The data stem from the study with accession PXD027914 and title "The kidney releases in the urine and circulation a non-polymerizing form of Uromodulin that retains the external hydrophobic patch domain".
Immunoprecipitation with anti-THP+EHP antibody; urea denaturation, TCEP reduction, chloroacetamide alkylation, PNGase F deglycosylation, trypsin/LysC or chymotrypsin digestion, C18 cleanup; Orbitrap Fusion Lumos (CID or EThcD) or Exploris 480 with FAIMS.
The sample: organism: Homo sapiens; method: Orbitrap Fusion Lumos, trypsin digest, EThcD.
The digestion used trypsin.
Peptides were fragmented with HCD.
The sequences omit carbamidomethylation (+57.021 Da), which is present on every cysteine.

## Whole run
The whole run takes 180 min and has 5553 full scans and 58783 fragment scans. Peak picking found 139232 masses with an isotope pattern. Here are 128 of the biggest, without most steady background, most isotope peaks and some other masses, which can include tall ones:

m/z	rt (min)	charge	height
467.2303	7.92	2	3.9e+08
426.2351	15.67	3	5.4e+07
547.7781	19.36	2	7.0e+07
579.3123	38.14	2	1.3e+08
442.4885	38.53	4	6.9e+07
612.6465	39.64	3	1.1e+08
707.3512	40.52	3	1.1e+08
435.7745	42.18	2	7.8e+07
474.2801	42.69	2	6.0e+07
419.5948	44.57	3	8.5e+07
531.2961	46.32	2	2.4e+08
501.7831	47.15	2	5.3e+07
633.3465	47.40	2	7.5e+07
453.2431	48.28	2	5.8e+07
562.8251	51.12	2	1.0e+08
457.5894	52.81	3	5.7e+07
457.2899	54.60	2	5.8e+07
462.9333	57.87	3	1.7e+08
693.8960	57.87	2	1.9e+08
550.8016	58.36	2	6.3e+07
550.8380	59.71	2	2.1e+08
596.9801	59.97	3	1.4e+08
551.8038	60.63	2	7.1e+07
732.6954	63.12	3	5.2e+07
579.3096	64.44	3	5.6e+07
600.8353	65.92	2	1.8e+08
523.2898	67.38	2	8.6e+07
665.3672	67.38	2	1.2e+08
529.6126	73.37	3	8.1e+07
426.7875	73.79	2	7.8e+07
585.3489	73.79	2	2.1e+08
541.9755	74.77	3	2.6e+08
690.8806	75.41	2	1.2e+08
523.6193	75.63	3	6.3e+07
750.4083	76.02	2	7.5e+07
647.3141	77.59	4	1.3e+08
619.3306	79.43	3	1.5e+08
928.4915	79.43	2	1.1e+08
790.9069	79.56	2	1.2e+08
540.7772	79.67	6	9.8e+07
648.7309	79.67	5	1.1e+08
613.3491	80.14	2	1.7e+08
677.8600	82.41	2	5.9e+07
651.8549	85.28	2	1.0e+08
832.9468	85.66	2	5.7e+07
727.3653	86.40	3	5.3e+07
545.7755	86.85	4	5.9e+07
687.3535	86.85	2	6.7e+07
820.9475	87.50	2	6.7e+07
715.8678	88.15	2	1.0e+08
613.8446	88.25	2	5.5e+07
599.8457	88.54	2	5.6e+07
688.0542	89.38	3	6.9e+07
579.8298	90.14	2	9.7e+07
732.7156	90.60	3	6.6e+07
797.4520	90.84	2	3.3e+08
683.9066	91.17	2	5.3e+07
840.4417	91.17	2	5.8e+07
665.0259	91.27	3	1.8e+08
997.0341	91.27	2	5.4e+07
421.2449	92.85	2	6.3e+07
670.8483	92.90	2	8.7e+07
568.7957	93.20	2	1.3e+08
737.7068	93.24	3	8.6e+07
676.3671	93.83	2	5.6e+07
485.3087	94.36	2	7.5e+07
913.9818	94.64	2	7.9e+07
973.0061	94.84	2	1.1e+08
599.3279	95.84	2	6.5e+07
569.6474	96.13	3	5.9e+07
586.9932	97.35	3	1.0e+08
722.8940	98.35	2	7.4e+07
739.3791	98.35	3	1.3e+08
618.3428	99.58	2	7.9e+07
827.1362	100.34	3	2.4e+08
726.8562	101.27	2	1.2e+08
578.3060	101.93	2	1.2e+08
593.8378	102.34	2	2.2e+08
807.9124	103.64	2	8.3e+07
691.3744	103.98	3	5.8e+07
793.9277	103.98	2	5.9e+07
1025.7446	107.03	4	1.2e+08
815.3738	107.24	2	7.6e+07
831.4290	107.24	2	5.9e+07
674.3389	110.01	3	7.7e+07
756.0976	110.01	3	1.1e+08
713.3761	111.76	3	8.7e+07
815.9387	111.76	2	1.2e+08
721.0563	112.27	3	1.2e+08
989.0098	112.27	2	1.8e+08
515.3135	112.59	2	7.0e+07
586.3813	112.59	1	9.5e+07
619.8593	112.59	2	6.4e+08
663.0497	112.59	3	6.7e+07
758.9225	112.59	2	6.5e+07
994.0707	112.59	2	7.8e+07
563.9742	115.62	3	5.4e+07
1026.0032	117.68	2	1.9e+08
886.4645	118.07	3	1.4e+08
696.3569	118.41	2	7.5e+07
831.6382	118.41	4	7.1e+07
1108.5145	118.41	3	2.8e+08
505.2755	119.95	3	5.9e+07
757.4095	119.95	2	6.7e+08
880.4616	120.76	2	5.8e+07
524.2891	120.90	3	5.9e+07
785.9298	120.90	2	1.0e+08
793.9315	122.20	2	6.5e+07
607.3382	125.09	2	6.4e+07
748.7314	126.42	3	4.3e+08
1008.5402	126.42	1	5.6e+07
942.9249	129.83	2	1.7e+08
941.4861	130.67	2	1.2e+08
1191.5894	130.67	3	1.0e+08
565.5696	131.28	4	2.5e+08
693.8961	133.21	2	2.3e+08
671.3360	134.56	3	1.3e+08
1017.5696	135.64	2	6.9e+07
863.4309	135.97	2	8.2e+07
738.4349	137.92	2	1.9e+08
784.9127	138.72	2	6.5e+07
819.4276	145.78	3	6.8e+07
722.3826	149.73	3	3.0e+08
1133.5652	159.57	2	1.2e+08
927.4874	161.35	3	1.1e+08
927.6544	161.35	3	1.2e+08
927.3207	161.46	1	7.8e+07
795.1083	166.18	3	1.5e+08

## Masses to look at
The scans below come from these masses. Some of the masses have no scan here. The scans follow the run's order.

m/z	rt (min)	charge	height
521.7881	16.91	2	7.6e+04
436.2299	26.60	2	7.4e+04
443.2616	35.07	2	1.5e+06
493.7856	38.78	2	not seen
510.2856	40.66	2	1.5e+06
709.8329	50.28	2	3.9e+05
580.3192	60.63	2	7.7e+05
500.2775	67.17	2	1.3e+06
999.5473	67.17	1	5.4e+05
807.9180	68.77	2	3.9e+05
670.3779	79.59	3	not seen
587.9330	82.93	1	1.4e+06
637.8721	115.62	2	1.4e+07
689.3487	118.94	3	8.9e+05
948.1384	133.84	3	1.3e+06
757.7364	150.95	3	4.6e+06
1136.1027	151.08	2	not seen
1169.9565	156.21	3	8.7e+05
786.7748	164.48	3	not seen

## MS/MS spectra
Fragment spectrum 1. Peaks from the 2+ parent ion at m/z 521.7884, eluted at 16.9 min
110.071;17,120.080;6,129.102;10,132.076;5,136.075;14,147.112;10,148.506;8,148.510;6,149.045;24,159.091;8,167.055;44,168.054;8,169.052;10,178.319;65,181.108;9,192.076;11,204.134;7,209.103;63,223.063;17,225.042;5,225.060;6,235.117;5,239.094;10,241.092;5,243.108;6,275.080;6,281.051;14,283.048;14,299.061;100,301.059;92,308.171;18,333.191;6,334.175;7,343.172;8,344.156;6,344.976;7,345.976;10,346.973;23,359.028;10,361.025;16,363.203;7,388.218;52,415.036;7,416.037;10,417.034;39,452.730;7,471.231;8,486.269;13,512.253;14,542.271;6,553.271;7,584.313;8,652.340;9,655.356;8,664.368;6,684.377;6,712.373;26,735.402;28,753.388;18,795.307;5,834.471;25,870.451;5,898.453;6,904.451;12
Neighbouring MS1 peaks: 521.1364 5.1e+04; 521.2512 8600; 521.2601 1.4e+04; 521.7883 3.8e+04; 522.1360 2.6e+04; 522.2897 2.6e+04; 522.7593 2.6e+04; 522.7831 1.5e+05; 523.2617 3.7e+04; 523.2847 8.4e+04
Marked peaks:
m/z 147.112: y1 +K
m/z 204.134: y2 +G
m/z 388.218: y4 +PS
m/z 664.368: y6 +YI
m/z 735.402: y7 +A
m/z 834.471: y8 +V
m/z 486.269: y9++ +H
m/z 209.103: b2 +AH
m/z 308.171: b3 +V
m/z 542.271: b5 +AY
m/z 655.356: b6 +I
m/z 129.102: y1-H2O
m/z 181.108: a2
m/z 334.175: int VAY
m/z 110.071: immonium H
m/z 136.075: immonium Y
Leading candidate: AHVAYIPSGK [high]
Further peaks fit a co-eluting peptide: RADQIQWK [z=2] - y2 333.191, b3 343.172, b4 471.231, b5 584.313, b6 712.373, b7 898.453

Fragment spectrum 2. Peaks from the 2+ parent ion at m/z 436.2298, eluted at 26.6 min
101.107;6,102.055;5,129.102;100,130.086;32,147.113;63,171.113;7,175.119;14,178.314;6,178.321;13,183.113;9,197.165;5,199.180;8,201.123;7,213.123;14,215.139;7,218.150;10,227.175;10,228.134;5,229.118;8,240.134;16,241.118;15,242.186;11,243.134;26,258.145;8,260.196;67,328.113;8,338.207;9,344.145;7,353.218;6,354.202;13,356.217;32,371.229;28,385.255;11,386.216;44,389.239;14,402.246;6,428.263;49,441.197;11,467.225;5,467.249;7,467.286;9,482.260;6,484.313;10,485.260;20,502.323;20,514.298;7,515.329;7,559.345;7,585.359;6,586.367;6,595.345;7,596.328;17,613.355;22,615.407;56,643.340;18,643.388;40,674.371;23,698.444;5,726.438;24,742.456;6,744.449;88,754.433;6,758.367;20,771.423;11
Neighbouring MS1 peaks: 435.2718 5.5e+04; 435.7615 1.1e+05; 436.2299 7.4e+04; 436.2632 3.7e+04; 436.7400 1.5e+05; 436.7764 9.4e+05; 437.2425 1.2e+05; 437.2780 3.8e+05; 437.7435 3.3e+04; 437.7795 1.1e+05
Marked peaks:
m/z 175.119: y1 +R
m/z 385.255: y3 +PL
m/z 514.298: y4 +E
m/z 643.340: y5 +E
m/z 758.367: y6 +D
m/z 229.118: b2 +LD
m/z 201.123: a2
m/z 102.055: immonium E
Leading candidate: LDEEPLR [fairly high]
Further peaks fit a co-eluting peptide: KELLELK [z=2] - y1 147.113, b2 258.145, y2 260.196, b3 371.229, y3 389.239, b4 484.313, y4 502.323, b5 613.355, y5 615.407, b6 726.438, y6 744.449

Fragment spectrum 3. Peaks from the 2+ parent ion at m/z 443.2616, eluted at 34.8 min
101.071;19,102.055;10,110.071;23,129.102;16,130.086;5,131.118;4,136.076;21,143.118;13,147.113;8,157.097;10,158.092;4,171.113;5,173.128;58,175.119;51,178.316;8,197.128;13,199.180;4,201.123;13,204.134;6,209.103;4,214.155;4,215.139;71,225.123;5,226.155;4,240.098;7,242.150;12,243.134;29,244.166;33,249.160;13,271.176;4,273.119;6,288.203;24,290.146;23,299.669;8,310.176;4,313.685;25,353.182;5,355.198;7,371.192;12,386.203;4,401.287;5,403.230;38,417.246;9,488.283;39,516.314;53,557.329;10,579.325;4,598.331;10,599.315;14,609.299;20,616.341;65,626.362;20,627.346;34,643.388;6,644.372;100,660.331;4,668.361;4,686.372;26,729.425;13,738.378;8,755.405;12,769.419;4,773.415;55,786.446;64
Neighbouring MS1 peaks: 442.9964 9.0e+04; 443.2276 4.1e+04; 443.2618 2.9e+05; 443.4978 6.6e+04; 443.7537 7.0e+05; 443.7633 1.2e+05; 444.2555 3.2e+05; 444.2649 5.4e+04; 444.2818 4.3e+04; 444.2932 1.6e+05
Marked peaks:
m/z 175.119: y1 +R
m/z 288.203: y2 +I
m/z 417.246: y3 +E
m/z 488.283: y4 +A
m/z 616.341: y5 +Q
m/z 729.425: y6 +I
m/z 786.446: y7 +G
m/z 157.097: b2 +VG
m/z 158.092: y1-NH3
m/z 271.176: y2-NH3
m/z 599.315: y5-NH3
m/z 299.669: y5-H2O++
m/z 769.419: y7-NH3
m/z 129.102: a2
m/z 101.071: immonium Q
m/z 102.055: immonium E
Leading candidate: VGIQAEIR [high]

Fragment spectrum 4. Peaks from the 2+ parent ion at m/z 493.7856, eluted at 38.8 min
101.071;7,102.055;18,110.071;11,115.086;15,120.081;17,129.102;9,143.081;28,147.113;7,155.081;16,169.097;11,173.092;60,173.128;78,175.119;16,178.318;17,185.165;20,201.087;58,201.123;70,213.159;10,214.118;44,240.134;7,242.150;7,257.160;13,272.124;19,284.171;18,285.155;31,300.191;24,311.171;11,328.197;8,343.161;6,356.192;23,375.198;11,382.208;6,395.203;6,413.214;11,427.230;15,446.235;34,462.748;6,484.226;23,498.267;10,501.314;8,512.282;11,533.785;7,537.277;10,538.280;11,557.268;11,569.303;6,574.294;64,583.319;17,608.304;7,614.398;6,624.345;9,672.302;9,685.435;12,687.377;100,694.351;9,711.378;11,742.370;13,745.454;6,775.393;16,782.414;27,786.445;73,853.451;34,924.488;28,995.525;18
Marked peaks:
m/z 175.119: y1 +R
m/z 375.198: y3 +AE
m/z 446.235: y4 +A
m/z 574.294: y5 +Q
m/z 687.377: y6 +L
m/z 786.445: y7 +V
m/z 201.123: b2 +SL
m/z 300.191: b3 +V
m/z 557.268: y5-NH3
m/z 173.128: a2
m/z 272.124: int AAE
m/z 101.071: immonium Q
m/z 102.055: immonium E
Leading candidate: SLVLQAAER [high]

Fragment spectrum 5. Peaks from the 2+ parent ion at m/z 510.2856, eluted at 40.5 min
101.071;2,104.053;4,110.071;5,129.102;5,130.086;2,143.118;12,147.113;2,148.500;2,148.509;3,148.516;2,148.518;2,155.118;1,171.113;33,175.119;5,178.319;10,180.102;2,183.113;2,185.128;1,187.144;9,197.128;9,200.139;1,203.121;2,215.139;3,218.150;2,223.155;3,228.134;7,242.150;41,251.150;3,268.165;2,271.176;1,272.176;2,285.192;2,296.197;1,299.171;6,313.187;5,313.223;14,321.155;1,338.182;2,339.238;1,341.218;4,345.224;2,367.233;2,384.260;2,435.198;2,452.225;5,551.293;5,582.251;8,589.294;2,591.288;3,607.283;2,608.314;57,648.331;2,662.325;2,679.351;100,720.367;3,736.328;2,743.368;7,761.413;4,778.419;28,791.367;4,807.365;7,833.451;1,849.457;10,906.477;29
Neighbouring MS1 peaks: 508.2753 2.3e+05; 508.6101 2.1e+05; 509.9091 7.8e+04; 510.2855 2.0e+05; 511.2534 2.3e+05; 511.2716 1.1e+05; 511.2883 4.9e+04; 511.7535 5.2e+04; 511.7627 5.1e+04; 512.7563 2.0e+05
Marked peaks:
m/z 175.119: y1 +R
m/z 338.182: y2 +Y
m/z 452.225: y3 +N
m/z 551.293: y4 +V
m/z 608.314: y5 +G
m/z 679.351: y6 +A
m/z 778.419: y7 +V
m/z 849.457: y8 +A
m/z 906.477: y9 +G
m/z 171.113: b2 +LG
m/z 242.150: b3 +A
m/z 341.218: b4 +V
m/z 321.155: y2-NH3
m/z 435.198: y3-NH3
m/z 591.288: y5-NH3
m/z 662.325: y6-NH3
m/z 143.118: a2
m/z 313.223: a4
m/z 228.134: int GAV
m/z 299.171: int GAVA
Leading candidate: LGAVAGVNYR [high]
Further peaks fit a co-eluting peptide: TIAM(+15.99)EDGLR [z=2] - b2 215.139, y3 345.224, y5 589.294, y6 736.328, y7 807.365

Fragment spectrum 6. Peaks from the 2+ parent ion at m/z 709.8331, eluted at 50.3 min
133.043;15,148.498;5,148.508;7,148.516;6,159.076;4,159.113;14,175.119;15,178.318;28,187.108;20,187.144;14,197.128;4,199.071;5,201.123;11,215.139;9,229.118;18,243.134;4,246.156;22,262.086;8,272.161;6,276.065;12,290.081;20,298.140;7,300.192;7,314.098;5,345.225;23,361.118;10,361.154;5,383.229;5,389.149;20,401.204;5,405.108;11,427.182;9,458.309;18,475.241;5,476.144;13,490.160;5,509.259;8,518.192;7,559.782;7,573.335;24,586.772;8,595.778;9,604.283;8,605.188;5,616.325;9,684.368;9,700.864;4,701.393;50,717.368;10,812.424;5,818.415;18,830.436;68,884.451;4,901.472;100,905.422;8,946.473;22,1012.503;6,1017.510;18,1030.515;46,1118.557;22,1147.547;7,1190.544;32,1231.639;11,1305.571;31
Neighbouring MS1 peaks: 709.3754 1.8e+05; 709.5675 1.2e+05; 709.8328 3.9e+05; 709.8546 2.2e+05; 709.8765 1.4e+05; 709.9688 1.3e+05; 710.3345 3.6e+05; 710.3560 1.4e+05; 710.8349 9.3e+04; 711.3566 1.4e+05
Marked peaks:
m/z 175.119: y1 +R
m/z 246.156: y2 +A
m/z 345.225: y3 +V
m/z 458.309: y4 +I
m/z 573.335: y5 +D
m/z 701.393: y6 +Q
m/z 830.436: y7 +E
m/z 901.472: y8 +A
m/z 1030.515: y9 +E
m/z 1190.544: y10 +C
m/z 595.778: y10++
m/z 1305.571: y11 +D
m/z 229.118: b2 +ID
m/z 389.149: b3 +C
m/z 518.192: b4 +E
m/z 684.368: y6-NH3
m/z 812.424: y7-H2O
m/z 884.451: y8-NH3
m/z 1012.503: y9-H2O
m/z 586.772: y10-H2O++
m/z 201.123: a2
m/z 361.154: a3
m/z 262.086: int CE-CO
m/z 276.065: int DC
m/z 290.081: int CE
m/z 361.118: int CEA
m/z 405.108: int DCE
m/z 476.144: int DCEA
m/z 490.160: int CEAE
m/z 133.043: immonium C(cam)
Leading candidate: IDCEAEQDIVAR [high]
Further peaks fit a co-eluting peptide: SVLTAQTIEHYR [z=2] - b2 187.108, b3 300.192, y3 475.241, y4 604.283, y5 717.368, y6 818.415, y7 946.473, y8 1017.510, y9 1118.557, y10 1231.639

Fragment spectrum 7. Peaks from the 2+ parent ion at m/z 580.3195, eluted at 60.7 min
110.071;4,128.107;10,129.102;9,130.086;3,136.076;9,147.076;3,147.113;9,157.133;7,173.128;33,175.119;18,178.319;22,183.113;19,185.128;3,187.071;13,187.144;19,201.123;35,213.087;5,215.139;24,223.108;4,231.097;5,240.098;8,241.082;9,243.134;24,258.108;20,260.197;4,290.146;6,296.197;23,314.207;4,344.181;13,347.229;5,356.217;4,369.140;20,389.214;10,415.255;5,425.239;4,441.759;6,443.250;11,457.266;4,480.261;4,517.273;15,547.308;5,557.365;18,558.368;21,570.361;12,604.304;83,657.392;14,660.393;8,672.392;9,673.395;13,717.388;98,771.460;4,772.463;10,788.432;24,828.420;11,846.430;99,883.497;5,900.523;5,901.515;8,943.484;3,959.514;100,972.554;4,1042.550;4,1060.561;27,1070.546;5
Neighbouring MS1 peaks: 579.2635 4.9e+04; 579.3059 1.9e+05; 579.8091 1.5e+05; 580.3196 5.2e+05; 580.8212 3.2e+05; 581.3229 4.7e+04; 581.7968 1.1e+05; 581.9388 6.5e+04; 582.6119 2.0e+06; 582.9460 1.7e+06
Marked peaks:
m/z 175.119: y1 +R
m/z 290.146: y2 +D
m/z 389.214: y3 +V
m/z 517.273: y4 +Q
m/z 604.304: y5 +S
m/z 717.388: y6 +L
m/z 846.430: y7 +E
m/z 959.514: y8 +L
m/z 480.261: y8++
m/z 1060.561: y9 +T
m/z 201.123: b2 +VT
m/z 314.207: b3 +L
m/z 443.250: b4 +E
m/z 828.420: y7-H2O
m/z 1042.550: y9-H2O
m/z 183.113: b2-H2O
m/z 296.197: b3-H2O
m/z 425.239: b4-H2O
m/z 173.128: a2
m/z 415.255: a4
m/z 187.144: int TL-CO
m/z 215.139: int TL
m/z 243.134: int LE
m/z 344.181: int TLE
m/z 356.217: int LEL
m/z 457.266: int TLEL
Leading candidate: VTLELSQVDR [high]

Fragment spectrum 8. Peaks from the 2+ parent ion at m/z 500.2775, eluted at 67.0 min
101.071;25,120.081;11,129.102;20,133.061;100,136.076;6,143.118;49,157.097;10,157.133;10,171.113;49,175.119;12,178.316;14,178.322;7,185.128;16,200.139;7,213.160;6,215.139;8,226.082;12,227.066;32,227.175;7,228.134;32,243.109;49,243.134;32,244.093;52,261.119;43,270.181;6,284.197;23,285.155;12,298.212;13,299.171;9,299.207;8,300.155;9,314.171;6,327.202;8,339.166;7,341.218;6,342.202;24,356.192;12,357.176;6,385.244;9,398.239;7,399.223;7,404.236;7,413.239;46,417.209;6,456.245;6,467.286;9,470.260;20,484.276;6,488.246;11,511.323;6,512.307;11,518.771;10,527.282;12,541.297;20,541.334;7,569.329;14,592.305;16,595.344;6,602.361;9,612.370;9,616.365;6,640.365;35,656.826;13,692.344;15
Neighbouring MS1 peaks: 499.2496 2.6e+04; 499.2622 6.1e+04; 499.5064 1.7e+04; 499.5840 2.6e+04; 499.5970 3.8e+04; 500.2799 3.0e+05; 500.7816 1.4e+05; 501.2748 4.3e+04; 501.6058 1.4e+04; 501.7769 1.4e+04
Marked peaks:
m/z 133.061: y1 +N
m/z 261.119: y2 +Q
m/z 417.209: y4 +GV
m/z 488.246: y5 +A
m/z 171.113: b2 +AV
m/z 284.197: b3 +L
m/z 413.239: b4 +E
m/z 512.307: b5 +V
m/z 640.365: b7 +AG
m/z 243.109: y2-H2O
m/z 244.093: y2-NH3
m/z 143.118: a2
m/z 385.244: a4
m/z 612.370: a7
m/z 228.134: int VAG
m/z 285.155: int GVQ
m/z 300.155: int EVA
m/z 327.202: int VAGV
m/z 342.202: int VLE
m/z 356.192: int AGVQ
m/z 357.176: int EVAG
m/z 101.071: immonium Q
Leading candidate: AVLEVAGVQN [high]

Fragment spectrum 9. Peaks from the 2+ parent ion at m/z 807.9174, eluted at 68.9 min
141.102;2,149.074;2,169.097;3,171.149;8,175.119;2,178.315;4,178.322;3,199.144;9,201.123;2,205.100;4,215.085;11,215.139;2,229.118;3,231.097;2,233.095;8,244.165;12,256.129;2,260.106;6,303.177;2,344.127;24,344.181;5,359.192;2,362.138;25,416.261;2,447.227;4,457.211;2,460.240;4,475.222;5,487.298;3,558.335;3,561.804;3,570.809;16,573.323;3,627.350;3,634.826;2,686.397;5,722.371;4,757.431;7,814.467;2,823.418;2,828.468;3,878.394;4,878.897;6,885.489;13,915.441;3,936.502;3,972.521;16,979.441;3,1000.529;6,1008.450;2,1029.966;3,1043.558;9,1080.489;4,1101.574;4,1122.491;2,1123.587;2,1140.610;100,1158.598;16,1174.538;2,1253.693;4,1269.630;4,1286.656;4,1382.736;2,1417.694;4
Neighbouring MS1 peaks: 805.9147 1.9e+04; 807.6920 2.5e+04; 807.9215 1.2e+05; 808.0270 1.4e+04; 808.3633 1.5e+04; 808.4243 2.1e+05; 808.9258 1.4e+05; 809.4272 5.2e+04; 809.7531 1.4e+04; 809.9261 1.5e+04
Marked peaks:
m/z 175.119: y1 +R
m/z 303.177: y2 +Q
m/z 416.261: y3 +L
m/z 487.298: y4 +A
m/z 558.335: y5 +A
m/z 686.397: y6 +Q
m/z 757.431: y7 +A
m/z 828.468: y8 +A
m/z 885.489: y9 +G
m/z 972.521: y10 +S
m/z 1043.558: y11 +A
m/z 1140.610: y12 +P
m/z 570.809: y12++
m/z 1253.693: y13 +L
m/z 627.350: y13++
m/z 1382.736: y14 +E
m/z 233.095: b2 +MT
m/z 362.138: b3 +E
m/z 475.222: b4 +L
m/z 1123.587: y12-NH3
m/z 561.804: y12-H2O++
m/z 215.085: b2-H2O
m/z 344.127: b3-H2O
m/z 457.211: b4-H2O
m/z 205.100: a2
m/z 447.227: a4
m/z 141.102: int PA-CO
m/z 169.097: int PA
m/z 231.097: int TE
m/z 256.129: int PAS
m/z 344.181: int TEL
Leading candidate: MTELPASGAAQAALQR [high]

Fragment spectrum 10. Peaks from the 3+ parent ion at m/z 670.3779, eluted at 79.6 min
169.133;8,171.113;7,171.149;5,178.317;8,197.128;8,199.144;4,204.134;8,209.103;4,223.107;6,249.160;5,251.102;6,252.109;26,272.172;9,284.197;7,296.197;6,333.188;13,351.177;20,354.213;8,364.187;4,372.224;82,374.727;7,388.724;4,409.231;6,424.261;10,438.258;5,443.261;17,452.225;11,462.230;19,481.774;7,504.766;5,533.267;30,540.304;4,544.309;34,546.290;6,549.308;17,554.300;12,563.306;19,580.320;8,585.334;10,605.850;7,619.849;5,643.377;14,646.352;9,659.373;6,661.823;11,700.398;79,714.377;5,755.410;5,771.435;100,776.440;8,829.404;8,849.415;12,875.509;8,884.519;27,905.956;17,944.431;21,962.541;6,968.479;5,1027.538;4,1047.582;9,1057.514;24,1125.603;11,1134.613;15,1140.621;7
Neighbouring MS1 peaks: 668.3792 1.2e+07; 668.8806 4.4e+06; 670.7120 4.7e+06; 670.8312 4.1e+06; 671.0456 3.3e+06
Marked peaks:
m/z 204.134: y2 +GK
m/z 372.224: y4 +PA
m/z 443.261: y5 +A
m/z 544.309: y6 +T
m/z 643.377: y7 +V
m/z 700.398: y8 +G
m/z 771.435: y9 +A
m/z 884.519: y10 +I
m/z 1047.582: y11 +Y
m/z 1134.613: y12 +S
m/z 252.109: b2 +(+43.01)-AH
m/z 351.177: b3 +V
m/z 452.225: b4 +T
m/z 580.320: b5 +K
m/z 776.440: b7 +PV
m/z 388.724: b7++
m/z 875.509: b8 +V
m/z 438.258: b8++
m/z 962.541: b9 +S
m/z 481.774: b9++
m/z 1125.603: b10 +Y
m/z 563.306: b10++
m/z 619.849: b11++ +I
m/z 354.213: y4-H2O
m/z 554.300: b10-H2O++
m/z 169.133: int PV-CO
m/z 171.149: int VV-CO
m/z 197.128: int PV
m/z 199.144: int VV
m/z 223.107: int SY-CO
m/z 251.102: int SY
m/z 296.197: int PVV
m/z 364.187: int SYI
m/z 546.290: int PVVSY
m/z 659.373: int PVVSYI
Leading candidate: (+43.01)-AHVTKPVVSYIAGVTAPAGK [fairly high]

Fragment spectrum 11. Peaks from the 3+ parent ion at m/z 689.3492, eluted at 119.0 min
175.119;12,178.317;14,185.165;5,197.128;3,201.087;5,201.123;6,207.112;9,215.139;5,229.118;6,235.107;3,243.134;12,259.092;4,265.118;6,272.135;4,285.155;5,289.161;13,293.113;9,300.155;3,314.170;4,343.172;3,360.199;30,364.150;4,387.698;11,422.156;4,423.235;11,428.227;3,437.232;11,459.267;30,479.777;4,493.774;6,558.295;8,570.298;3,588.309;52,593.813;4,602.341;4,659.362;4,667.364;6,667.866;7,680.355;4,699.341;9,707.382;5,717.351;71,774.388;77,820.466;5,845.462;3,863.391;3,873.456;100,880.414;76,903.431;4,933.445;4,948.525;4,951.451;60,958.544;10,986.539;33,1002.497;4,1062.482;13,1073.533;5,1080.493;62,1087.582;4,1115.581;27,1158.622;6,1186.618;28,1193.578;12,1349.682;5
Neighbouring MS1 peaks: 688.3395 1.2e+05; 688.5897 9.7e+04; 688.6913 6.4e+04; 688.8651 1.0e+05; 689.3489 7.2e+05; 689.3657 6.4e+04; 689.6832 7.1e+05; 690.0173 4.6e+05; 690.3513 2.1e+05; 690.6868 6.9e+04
Marked peaks:
m/z 175.119: y1 +R
m/z 289.161: y2 +N
m/z 360.199: y3 +A
m/z 459.267: y4 +V
m/z 588.309: y5 +E
m/z 717.351: y6 +E
m/z 880.414: y7 +Y
m/z 951.451: y8 +A
m/z 1080.493: y9 +E
m/z 1193.578: y10 +I
m/z 602.341: b5
m/z 659.362: b6 +G
m/z 774.388: b7 +D
m/z 387.698: b7++
m/z 873.456: b8 +V
m/z 437.232: b8++
m/z 986.539: b9 +I
m/z 493.774: b9++
m/z 1115.581: b10 +E
m/z 558.295: b10++
m/z 1186.618: b11 +A
m/z 593.813: b11++
m/z 1349.682: b12 +Y
m/z 272.135: y2-NH3
m/z 343.172: y3-NH3
m/z 570.298: y5-H2O
m/z 699.341: y6-H2O
m/z 863.391: y7-NH3
m/z 933.445: y8-H2O
m/z 1062.482: y9-H2O
m/z 428.227: b8-H2O++
m/z 845.462: a8
m/z 958.544: a9
m/z 1087.582: a10
m/z 1158.622: a11
m/z 201.087: int EA
m/z 201.123: int EV-CO
m/z 207.112: int AY-CO
m/z 215.139: int IE-CO
m/z 229.118: int EV
m/z 235.107: int AY
m/z 243.134: int IE
m/z 259.092: int EE
m/z 265.118: int YE-CO
m/z 285.155: int VAN
m/z 293.113: int YE
m/z 300.155: int EVA
m/z 314.170: int IEA
m/z 364.150: int EAY
m/z 422.156: int YEE
Leading candidate: FRQGLGDVIEAYEEVANR [high]

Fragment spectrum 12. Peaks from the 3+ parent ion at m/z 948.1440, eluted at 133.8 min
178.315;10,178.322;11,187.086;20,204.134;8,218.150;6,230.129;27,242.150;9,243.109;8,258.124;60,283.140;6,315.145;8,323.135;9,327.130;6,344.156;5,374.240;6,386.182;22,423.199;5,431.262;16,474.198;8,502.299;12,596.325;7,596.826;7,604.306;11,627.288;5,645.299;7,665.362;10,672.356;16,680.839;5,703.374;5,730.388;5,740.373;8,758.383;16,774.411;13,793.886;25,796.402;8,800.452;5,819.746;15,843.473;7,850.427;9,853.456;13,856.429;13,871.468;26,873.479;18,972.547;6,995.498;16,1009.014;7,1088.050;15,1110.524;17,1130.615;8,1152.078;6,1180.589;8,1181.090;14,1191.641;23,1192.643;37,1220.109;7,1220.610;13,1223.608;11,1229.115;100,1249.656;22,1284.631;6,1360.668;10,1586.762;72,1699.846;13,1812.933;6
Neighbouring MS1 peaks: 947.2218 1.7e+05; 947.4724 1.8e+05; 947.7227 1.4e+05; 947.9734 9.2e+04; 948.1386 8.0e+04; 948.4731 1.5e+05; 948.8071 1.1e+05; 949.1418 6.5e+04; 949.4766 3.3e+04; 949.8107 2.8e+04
Marked peaks:
m/z 204.134: y2 +GK
m/z 374.240: y4 +GI
m/z 431.262: y5 +G
m/z 502.299: y6 +A
m/z 665.362: y7 +Y
m/z 796.402: y8 +M
m/z 995.498: y10 +AQ
m/z 1110.524: y11 +D
m/z 1223.608: y12 +L
m/z 1360.668: y13 +H
m/z 680.839: y13++
m/z 1586.762: y15 +PE
m/z 793.886: y15++
m/z 1699.846: y16 +L
m/z 850.427: y16++
m/z 1812.933: y17 +L
m/z 1009.014: y19++ +GF
m/z 1088.050: y21++ +GT
m/z 1152.078: y23++ +GA
m/z 1180.589: y24++ +G
m/z 1229.115: y25++ +P
m/z 819.746: y25+++
m/z 258.124: b2 +AW
m/z 386.182: b3 +Q
m/z 1220.109: y25-H2O++
m/z 1220.610: y25-NH3++
m/z 1284.631: y26-NH3++
m/z 230.129: a2
m/z 283.140: int QPG
m/z 315.145: int WQ
m/z 1181.090: y24++ isotope
Leading candidate: AWQPGGAGTGFLLPEHLDAQMYAGGIGK [fairly high]
Further peaks fit a co-eluting peptide: QNTFIQIISAGNDSHGANPDTNANLPFFKPDIEAK [z=4] - y2 218.150, b2 243.109, b3 344.156, b5 604.306, y6 672.356, y7 800.452, y10 1191.641

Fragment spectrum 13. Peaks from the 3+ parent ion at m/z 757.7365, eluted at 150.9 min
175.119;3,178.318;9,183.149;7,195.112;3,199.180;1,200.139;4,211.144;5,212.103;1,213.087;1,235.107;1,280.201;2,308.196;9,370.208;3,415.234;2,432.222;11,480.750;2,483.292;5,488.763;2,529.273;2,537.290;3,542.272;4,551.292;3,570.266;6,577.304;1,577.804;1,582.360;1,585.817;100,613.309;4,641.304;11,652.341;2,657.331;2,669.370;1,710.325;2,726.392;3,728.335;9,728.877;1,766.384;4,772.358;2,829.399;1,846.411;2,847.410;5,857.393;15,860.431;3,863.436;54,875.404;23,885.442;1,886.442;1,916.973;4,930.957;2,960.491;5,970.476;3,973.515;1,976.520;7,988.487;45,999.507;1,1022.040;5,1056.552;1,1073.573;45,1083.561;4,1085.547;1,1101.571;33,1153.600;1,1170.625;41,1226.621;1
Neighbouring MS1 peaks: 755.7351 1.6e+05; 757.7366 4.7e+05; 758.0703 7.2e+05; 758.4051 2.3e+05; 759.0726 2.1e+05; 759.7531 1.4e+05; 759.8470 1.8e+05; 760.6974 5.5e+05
Marked peaks:
m/z 175.119: y1 +R
m/z 551.292: y4 +QFT
m/z 652.341: y5 +T
m/z 766.384: y6 +N
m/z 863.436: y7 +P
m/z 432.222: y7++
m/z 976.520: y8 +L
m/z 488.763: y8++
m/z 1073.573: y9 +P
m/z 537.290: y9++
m/z 1170.625: y10 +P
m/z 585.817: y10++
m/z 570.266: b5
m/z 641.304: b6 +A
m/z 728.335: b7 +S
m/z 875.404: b8 +F
m/z 988.487: b9 +I
m/z 1101.571: b10 +L
m/z 846.411: y7-NH3
m/z 1056.552: y9-NH3
m/z 1153.600: y10-NH3
m/z 577.304: y10-NH3++
m/z 710.325: b7-H2O
m/z 857.393: b8-H2O
m/z 970.476: b9-H2O
m/z 1083.561: b10-H2O
m/z 235.107: a2
m/z 542.272: a5
m/z 613.309: a6
m/z 847.410: a8
m/z 960.491: a9
m/z 183.149: int LP-CO
m/z 195.112: int PP
m/z 211.144: int LP
m/z 212.103: int PN
m/z 308.196: int LPP
m/z 577.804: y10-NH3++ isotope
Leading candidate: DFLGHASFILPPLPNTQFTR [high]

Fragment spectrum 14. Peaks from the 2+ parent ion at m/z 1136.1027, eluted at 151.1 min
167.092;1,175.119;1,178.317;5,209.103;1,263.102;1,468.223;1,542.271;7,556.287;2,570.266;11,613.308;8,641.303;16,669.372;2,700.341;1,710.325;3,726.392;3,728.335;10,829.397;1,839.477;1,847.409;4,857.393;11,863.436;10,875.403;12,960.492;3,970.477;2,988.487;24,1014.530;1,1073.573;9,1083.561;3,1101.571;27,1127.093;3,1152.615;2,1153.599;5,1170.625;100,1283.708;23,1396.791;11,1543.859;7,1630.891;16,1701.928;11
Same neutral mass as scan 13, at another charge and at about the same time. The peaks in common include scan 13's b7, b8, b9, b10, y1, y7, y9 and y10.
Marked peaks:
m/z 175.119: y1 +R
m/z 863.436: y7
m/z 1073.573: y9 +PL
m/z 1170.625: y10 +P
m/z 1283.708: y11 +L
m/z 1396.791: y12 +I
m/z 1543.859: y13 +F
m/z 1630.891: y14 +S
m/z 1701.928: y15 +A
m/z 263.102: b2 +DF
m/z 570.266: b5 +LGH
m/z 641.303: b6 +A
m/z 728.335: b7 +S
m/z 875.403: b8 +F
m/z 988.487: b9 +I
m/z 1101.571: b10 +L
m/z 1152.615: y10-H2O
m/z 1153.599: y10-NH3
m/z 710.325: b7-H2O
m/z 857.393: b8-H2O
m/z 970.477: b9-H2O
m/z 1083.561: b10-H2O
m/z 542.271: a5
m/z 613.308: a6
m/z 700.341: a7
m/z 847.409: a8
m/z 960.492: a9
m/z 1127.093: parent-H2O++
m/z 209.103: int HA
Leading candidate: DFLGHASFILPPLPNTQFTR [high]

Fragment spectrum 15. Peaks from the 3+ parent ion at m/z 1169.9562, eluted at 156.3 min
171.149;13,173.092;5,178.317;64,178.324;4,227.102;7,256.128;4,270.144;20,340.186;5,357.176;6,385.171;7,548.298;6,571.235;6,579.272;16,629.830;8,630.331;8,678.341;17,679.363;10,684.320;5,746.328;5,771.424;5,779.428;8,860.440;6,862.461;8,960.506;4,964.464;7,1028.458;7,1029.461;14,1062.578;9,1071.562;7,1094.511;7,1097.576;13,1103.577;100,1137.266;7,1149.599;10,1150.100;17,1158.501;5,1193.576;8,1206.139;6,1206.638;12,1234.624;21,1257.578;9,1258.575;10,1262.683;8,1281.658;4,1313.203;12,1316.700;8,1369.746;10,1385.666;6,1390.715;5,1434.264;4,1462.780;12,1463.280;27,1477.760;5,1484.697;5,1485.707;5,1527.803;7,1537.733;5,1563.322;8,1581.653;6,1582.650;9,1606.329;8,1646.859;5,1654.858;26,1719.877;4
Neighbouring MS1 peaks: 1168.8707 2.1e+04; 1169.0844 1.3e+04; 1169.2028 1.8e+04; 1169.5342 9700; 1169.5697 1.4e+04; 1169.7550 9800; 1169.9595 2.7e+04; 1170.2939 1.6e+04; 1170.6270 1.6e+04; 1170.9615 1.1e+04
Marked peaks:
m/z 579.272: y7
m/z 678.341: y8 +V
m/z 862.461: y10 +AI
m/z 1062.578: y12 +SL
m/z 1234.624: y14 +GD
m/z 1477.760: y16 +N(+0.98)K
m/z 1719.877: y18 +EL
m/z 860.440: y18++
m/z 960.506: y20++ +SL
m/z 1150.100: y23++ +HEL
m/z 1206.638: y24++ +L
m/z 1463.280: y29++
m/z 1527.803: y30++ +E
m/z 1563.322: y31++ +A
m/z 1071.562: y32+++ +S
m/z 1646.859: y33-NH3++
m/z 171.149: a2
m/z 256.128: int PSA
m/z 385.171: int PSAE
m/z 571.235: int PSAEGE
Leading candidate: VVPSAEGELTILHELSLELN(+0.98)KGDSLAIVGSSGSGK [medium] / VVPSAEGELTILHELSLELNKGDSLAIVGSSGSGK at M+1 [very low]
Deamidation and a 13C precursor both add about 1 Da.

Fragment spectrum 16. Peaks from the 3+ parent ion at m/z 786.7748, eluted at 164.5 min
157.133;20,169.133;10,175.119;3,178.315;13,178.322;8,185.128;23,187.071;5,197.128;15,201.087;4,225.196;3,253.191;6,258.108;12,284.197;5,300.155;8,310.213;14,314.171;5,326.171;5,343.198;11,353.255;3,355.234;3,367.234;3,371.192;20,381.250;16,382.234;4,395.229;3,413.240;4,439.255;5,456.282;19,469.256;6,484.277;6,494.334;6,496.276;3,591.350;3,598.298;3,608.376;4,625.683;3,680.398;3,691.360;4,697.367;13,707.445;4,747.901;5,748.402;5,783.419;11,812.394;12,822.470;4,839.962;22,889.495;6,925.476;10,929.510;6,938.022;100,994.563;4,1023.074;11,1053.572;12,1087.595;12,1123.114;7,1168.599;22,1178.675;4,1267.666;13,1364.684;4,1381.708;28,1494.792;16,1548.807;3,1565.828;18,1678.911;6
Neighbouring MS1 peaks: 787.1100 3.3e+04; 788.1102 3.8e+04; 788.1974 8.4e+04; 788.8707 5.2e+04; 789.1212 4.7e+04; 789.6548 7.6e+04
Marked peaks:
m/z 175.119: y1 +R
m/z 469.256: y3 +FF
m/z 598.298: y4 +E
m/z 697.367: y5 +V
m/z 812.394: y6 +D
m/z 925.476: y7 +I
m/z 1053.572: y8 +K
m/z 1168.599: y9 +D
m/z 1267.666: y10 +V
m/z 1381.708: y11 +N
m/z 691.360: y11++
m/z 1494.792: y12 +L
m/z 747.901: y12++
m/z 1565.828: y13 +A
m/z 783.419: y13++
m/z 1678.911: y14 +I
m/z 839.962: y14++
m/z 889.495: y15++ +V
m/z 938.022: y16++ +P
m/z 994.563: y17++ +L
m/z 1023.074: y18++ +G
m/z 1087.595: y19++ +E
m/z 1123.114: y20++ +A
m/z 185.128: b2 +LA
m/z 314.171: b3 +E
m/z 371.192: b4 +G
m/z 484.277: b5 +L
m/z 680.398: b7 +PV
m/z 1364.684: y11-NH3
m/z 1548.807: y13-NH3
m/z 929.510: y16-NH3++
m/z 822.470: b16-H2O++
m/z 157.133: a2
m/z 343.198: a4
m/z 456.282: a5
m/z 169.133: int PV-CO
m/z 187.071: int EG
m/z 197.128: int PV
m/z 201.087: int AE
m/z 258.108: int AEG
m/z 284.197: int VIA
m/z 300.155: int EGL
m/z 310.213: int LPV
m/z 367.234: int GLPV
m/z 381.250: int PVIA
m/z 494.334: int PVIAL
m/z 608.376: int PVIALN
m/z 748.402: y12++ isotope
Leading candidate: LAEGLPVIALNVDKIDVEFFR [high]

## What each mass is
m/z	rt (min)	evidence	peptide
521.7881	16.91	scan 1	AHVAYIPSGK
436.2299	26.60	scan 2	LDEEPLR
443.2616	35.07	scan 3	VGIQAEIR
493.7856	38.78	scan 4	SLVLQAAER
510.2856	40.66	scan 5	LGAVAGVNYR
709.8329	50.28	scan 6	IDCEAEQDIVAR
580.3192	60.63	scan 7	VTLELSQVDR
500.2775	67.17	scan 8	AVLEVAGVQN
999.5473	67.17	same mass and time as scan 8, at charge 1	AVLEVAGVQN
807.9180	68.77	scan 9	MTELPASGAAQAALQR
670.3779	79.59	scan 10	(+43.01)-AHVTKPVVSYIAGVTAPAGK
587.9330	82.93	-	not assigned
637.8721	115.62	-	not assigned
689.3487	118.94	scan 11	FRQGLGDVIEAYEEVANR
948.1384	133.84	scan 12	AWQPGGAGTGFLLPEHLDAQMYAGGIGK
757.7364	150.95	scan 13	DFLGHASFILPPLPNTQFTR
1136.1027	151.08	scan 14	DFLGHASFILPPLPNTQFTR
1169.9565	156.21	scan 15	VVPSAEGELTILHELSLELN(+0.98)KGDSLAIVGSSGSGK (uncertain)
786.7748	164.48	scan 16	LAEGLPVIALNVDKIDVEFFR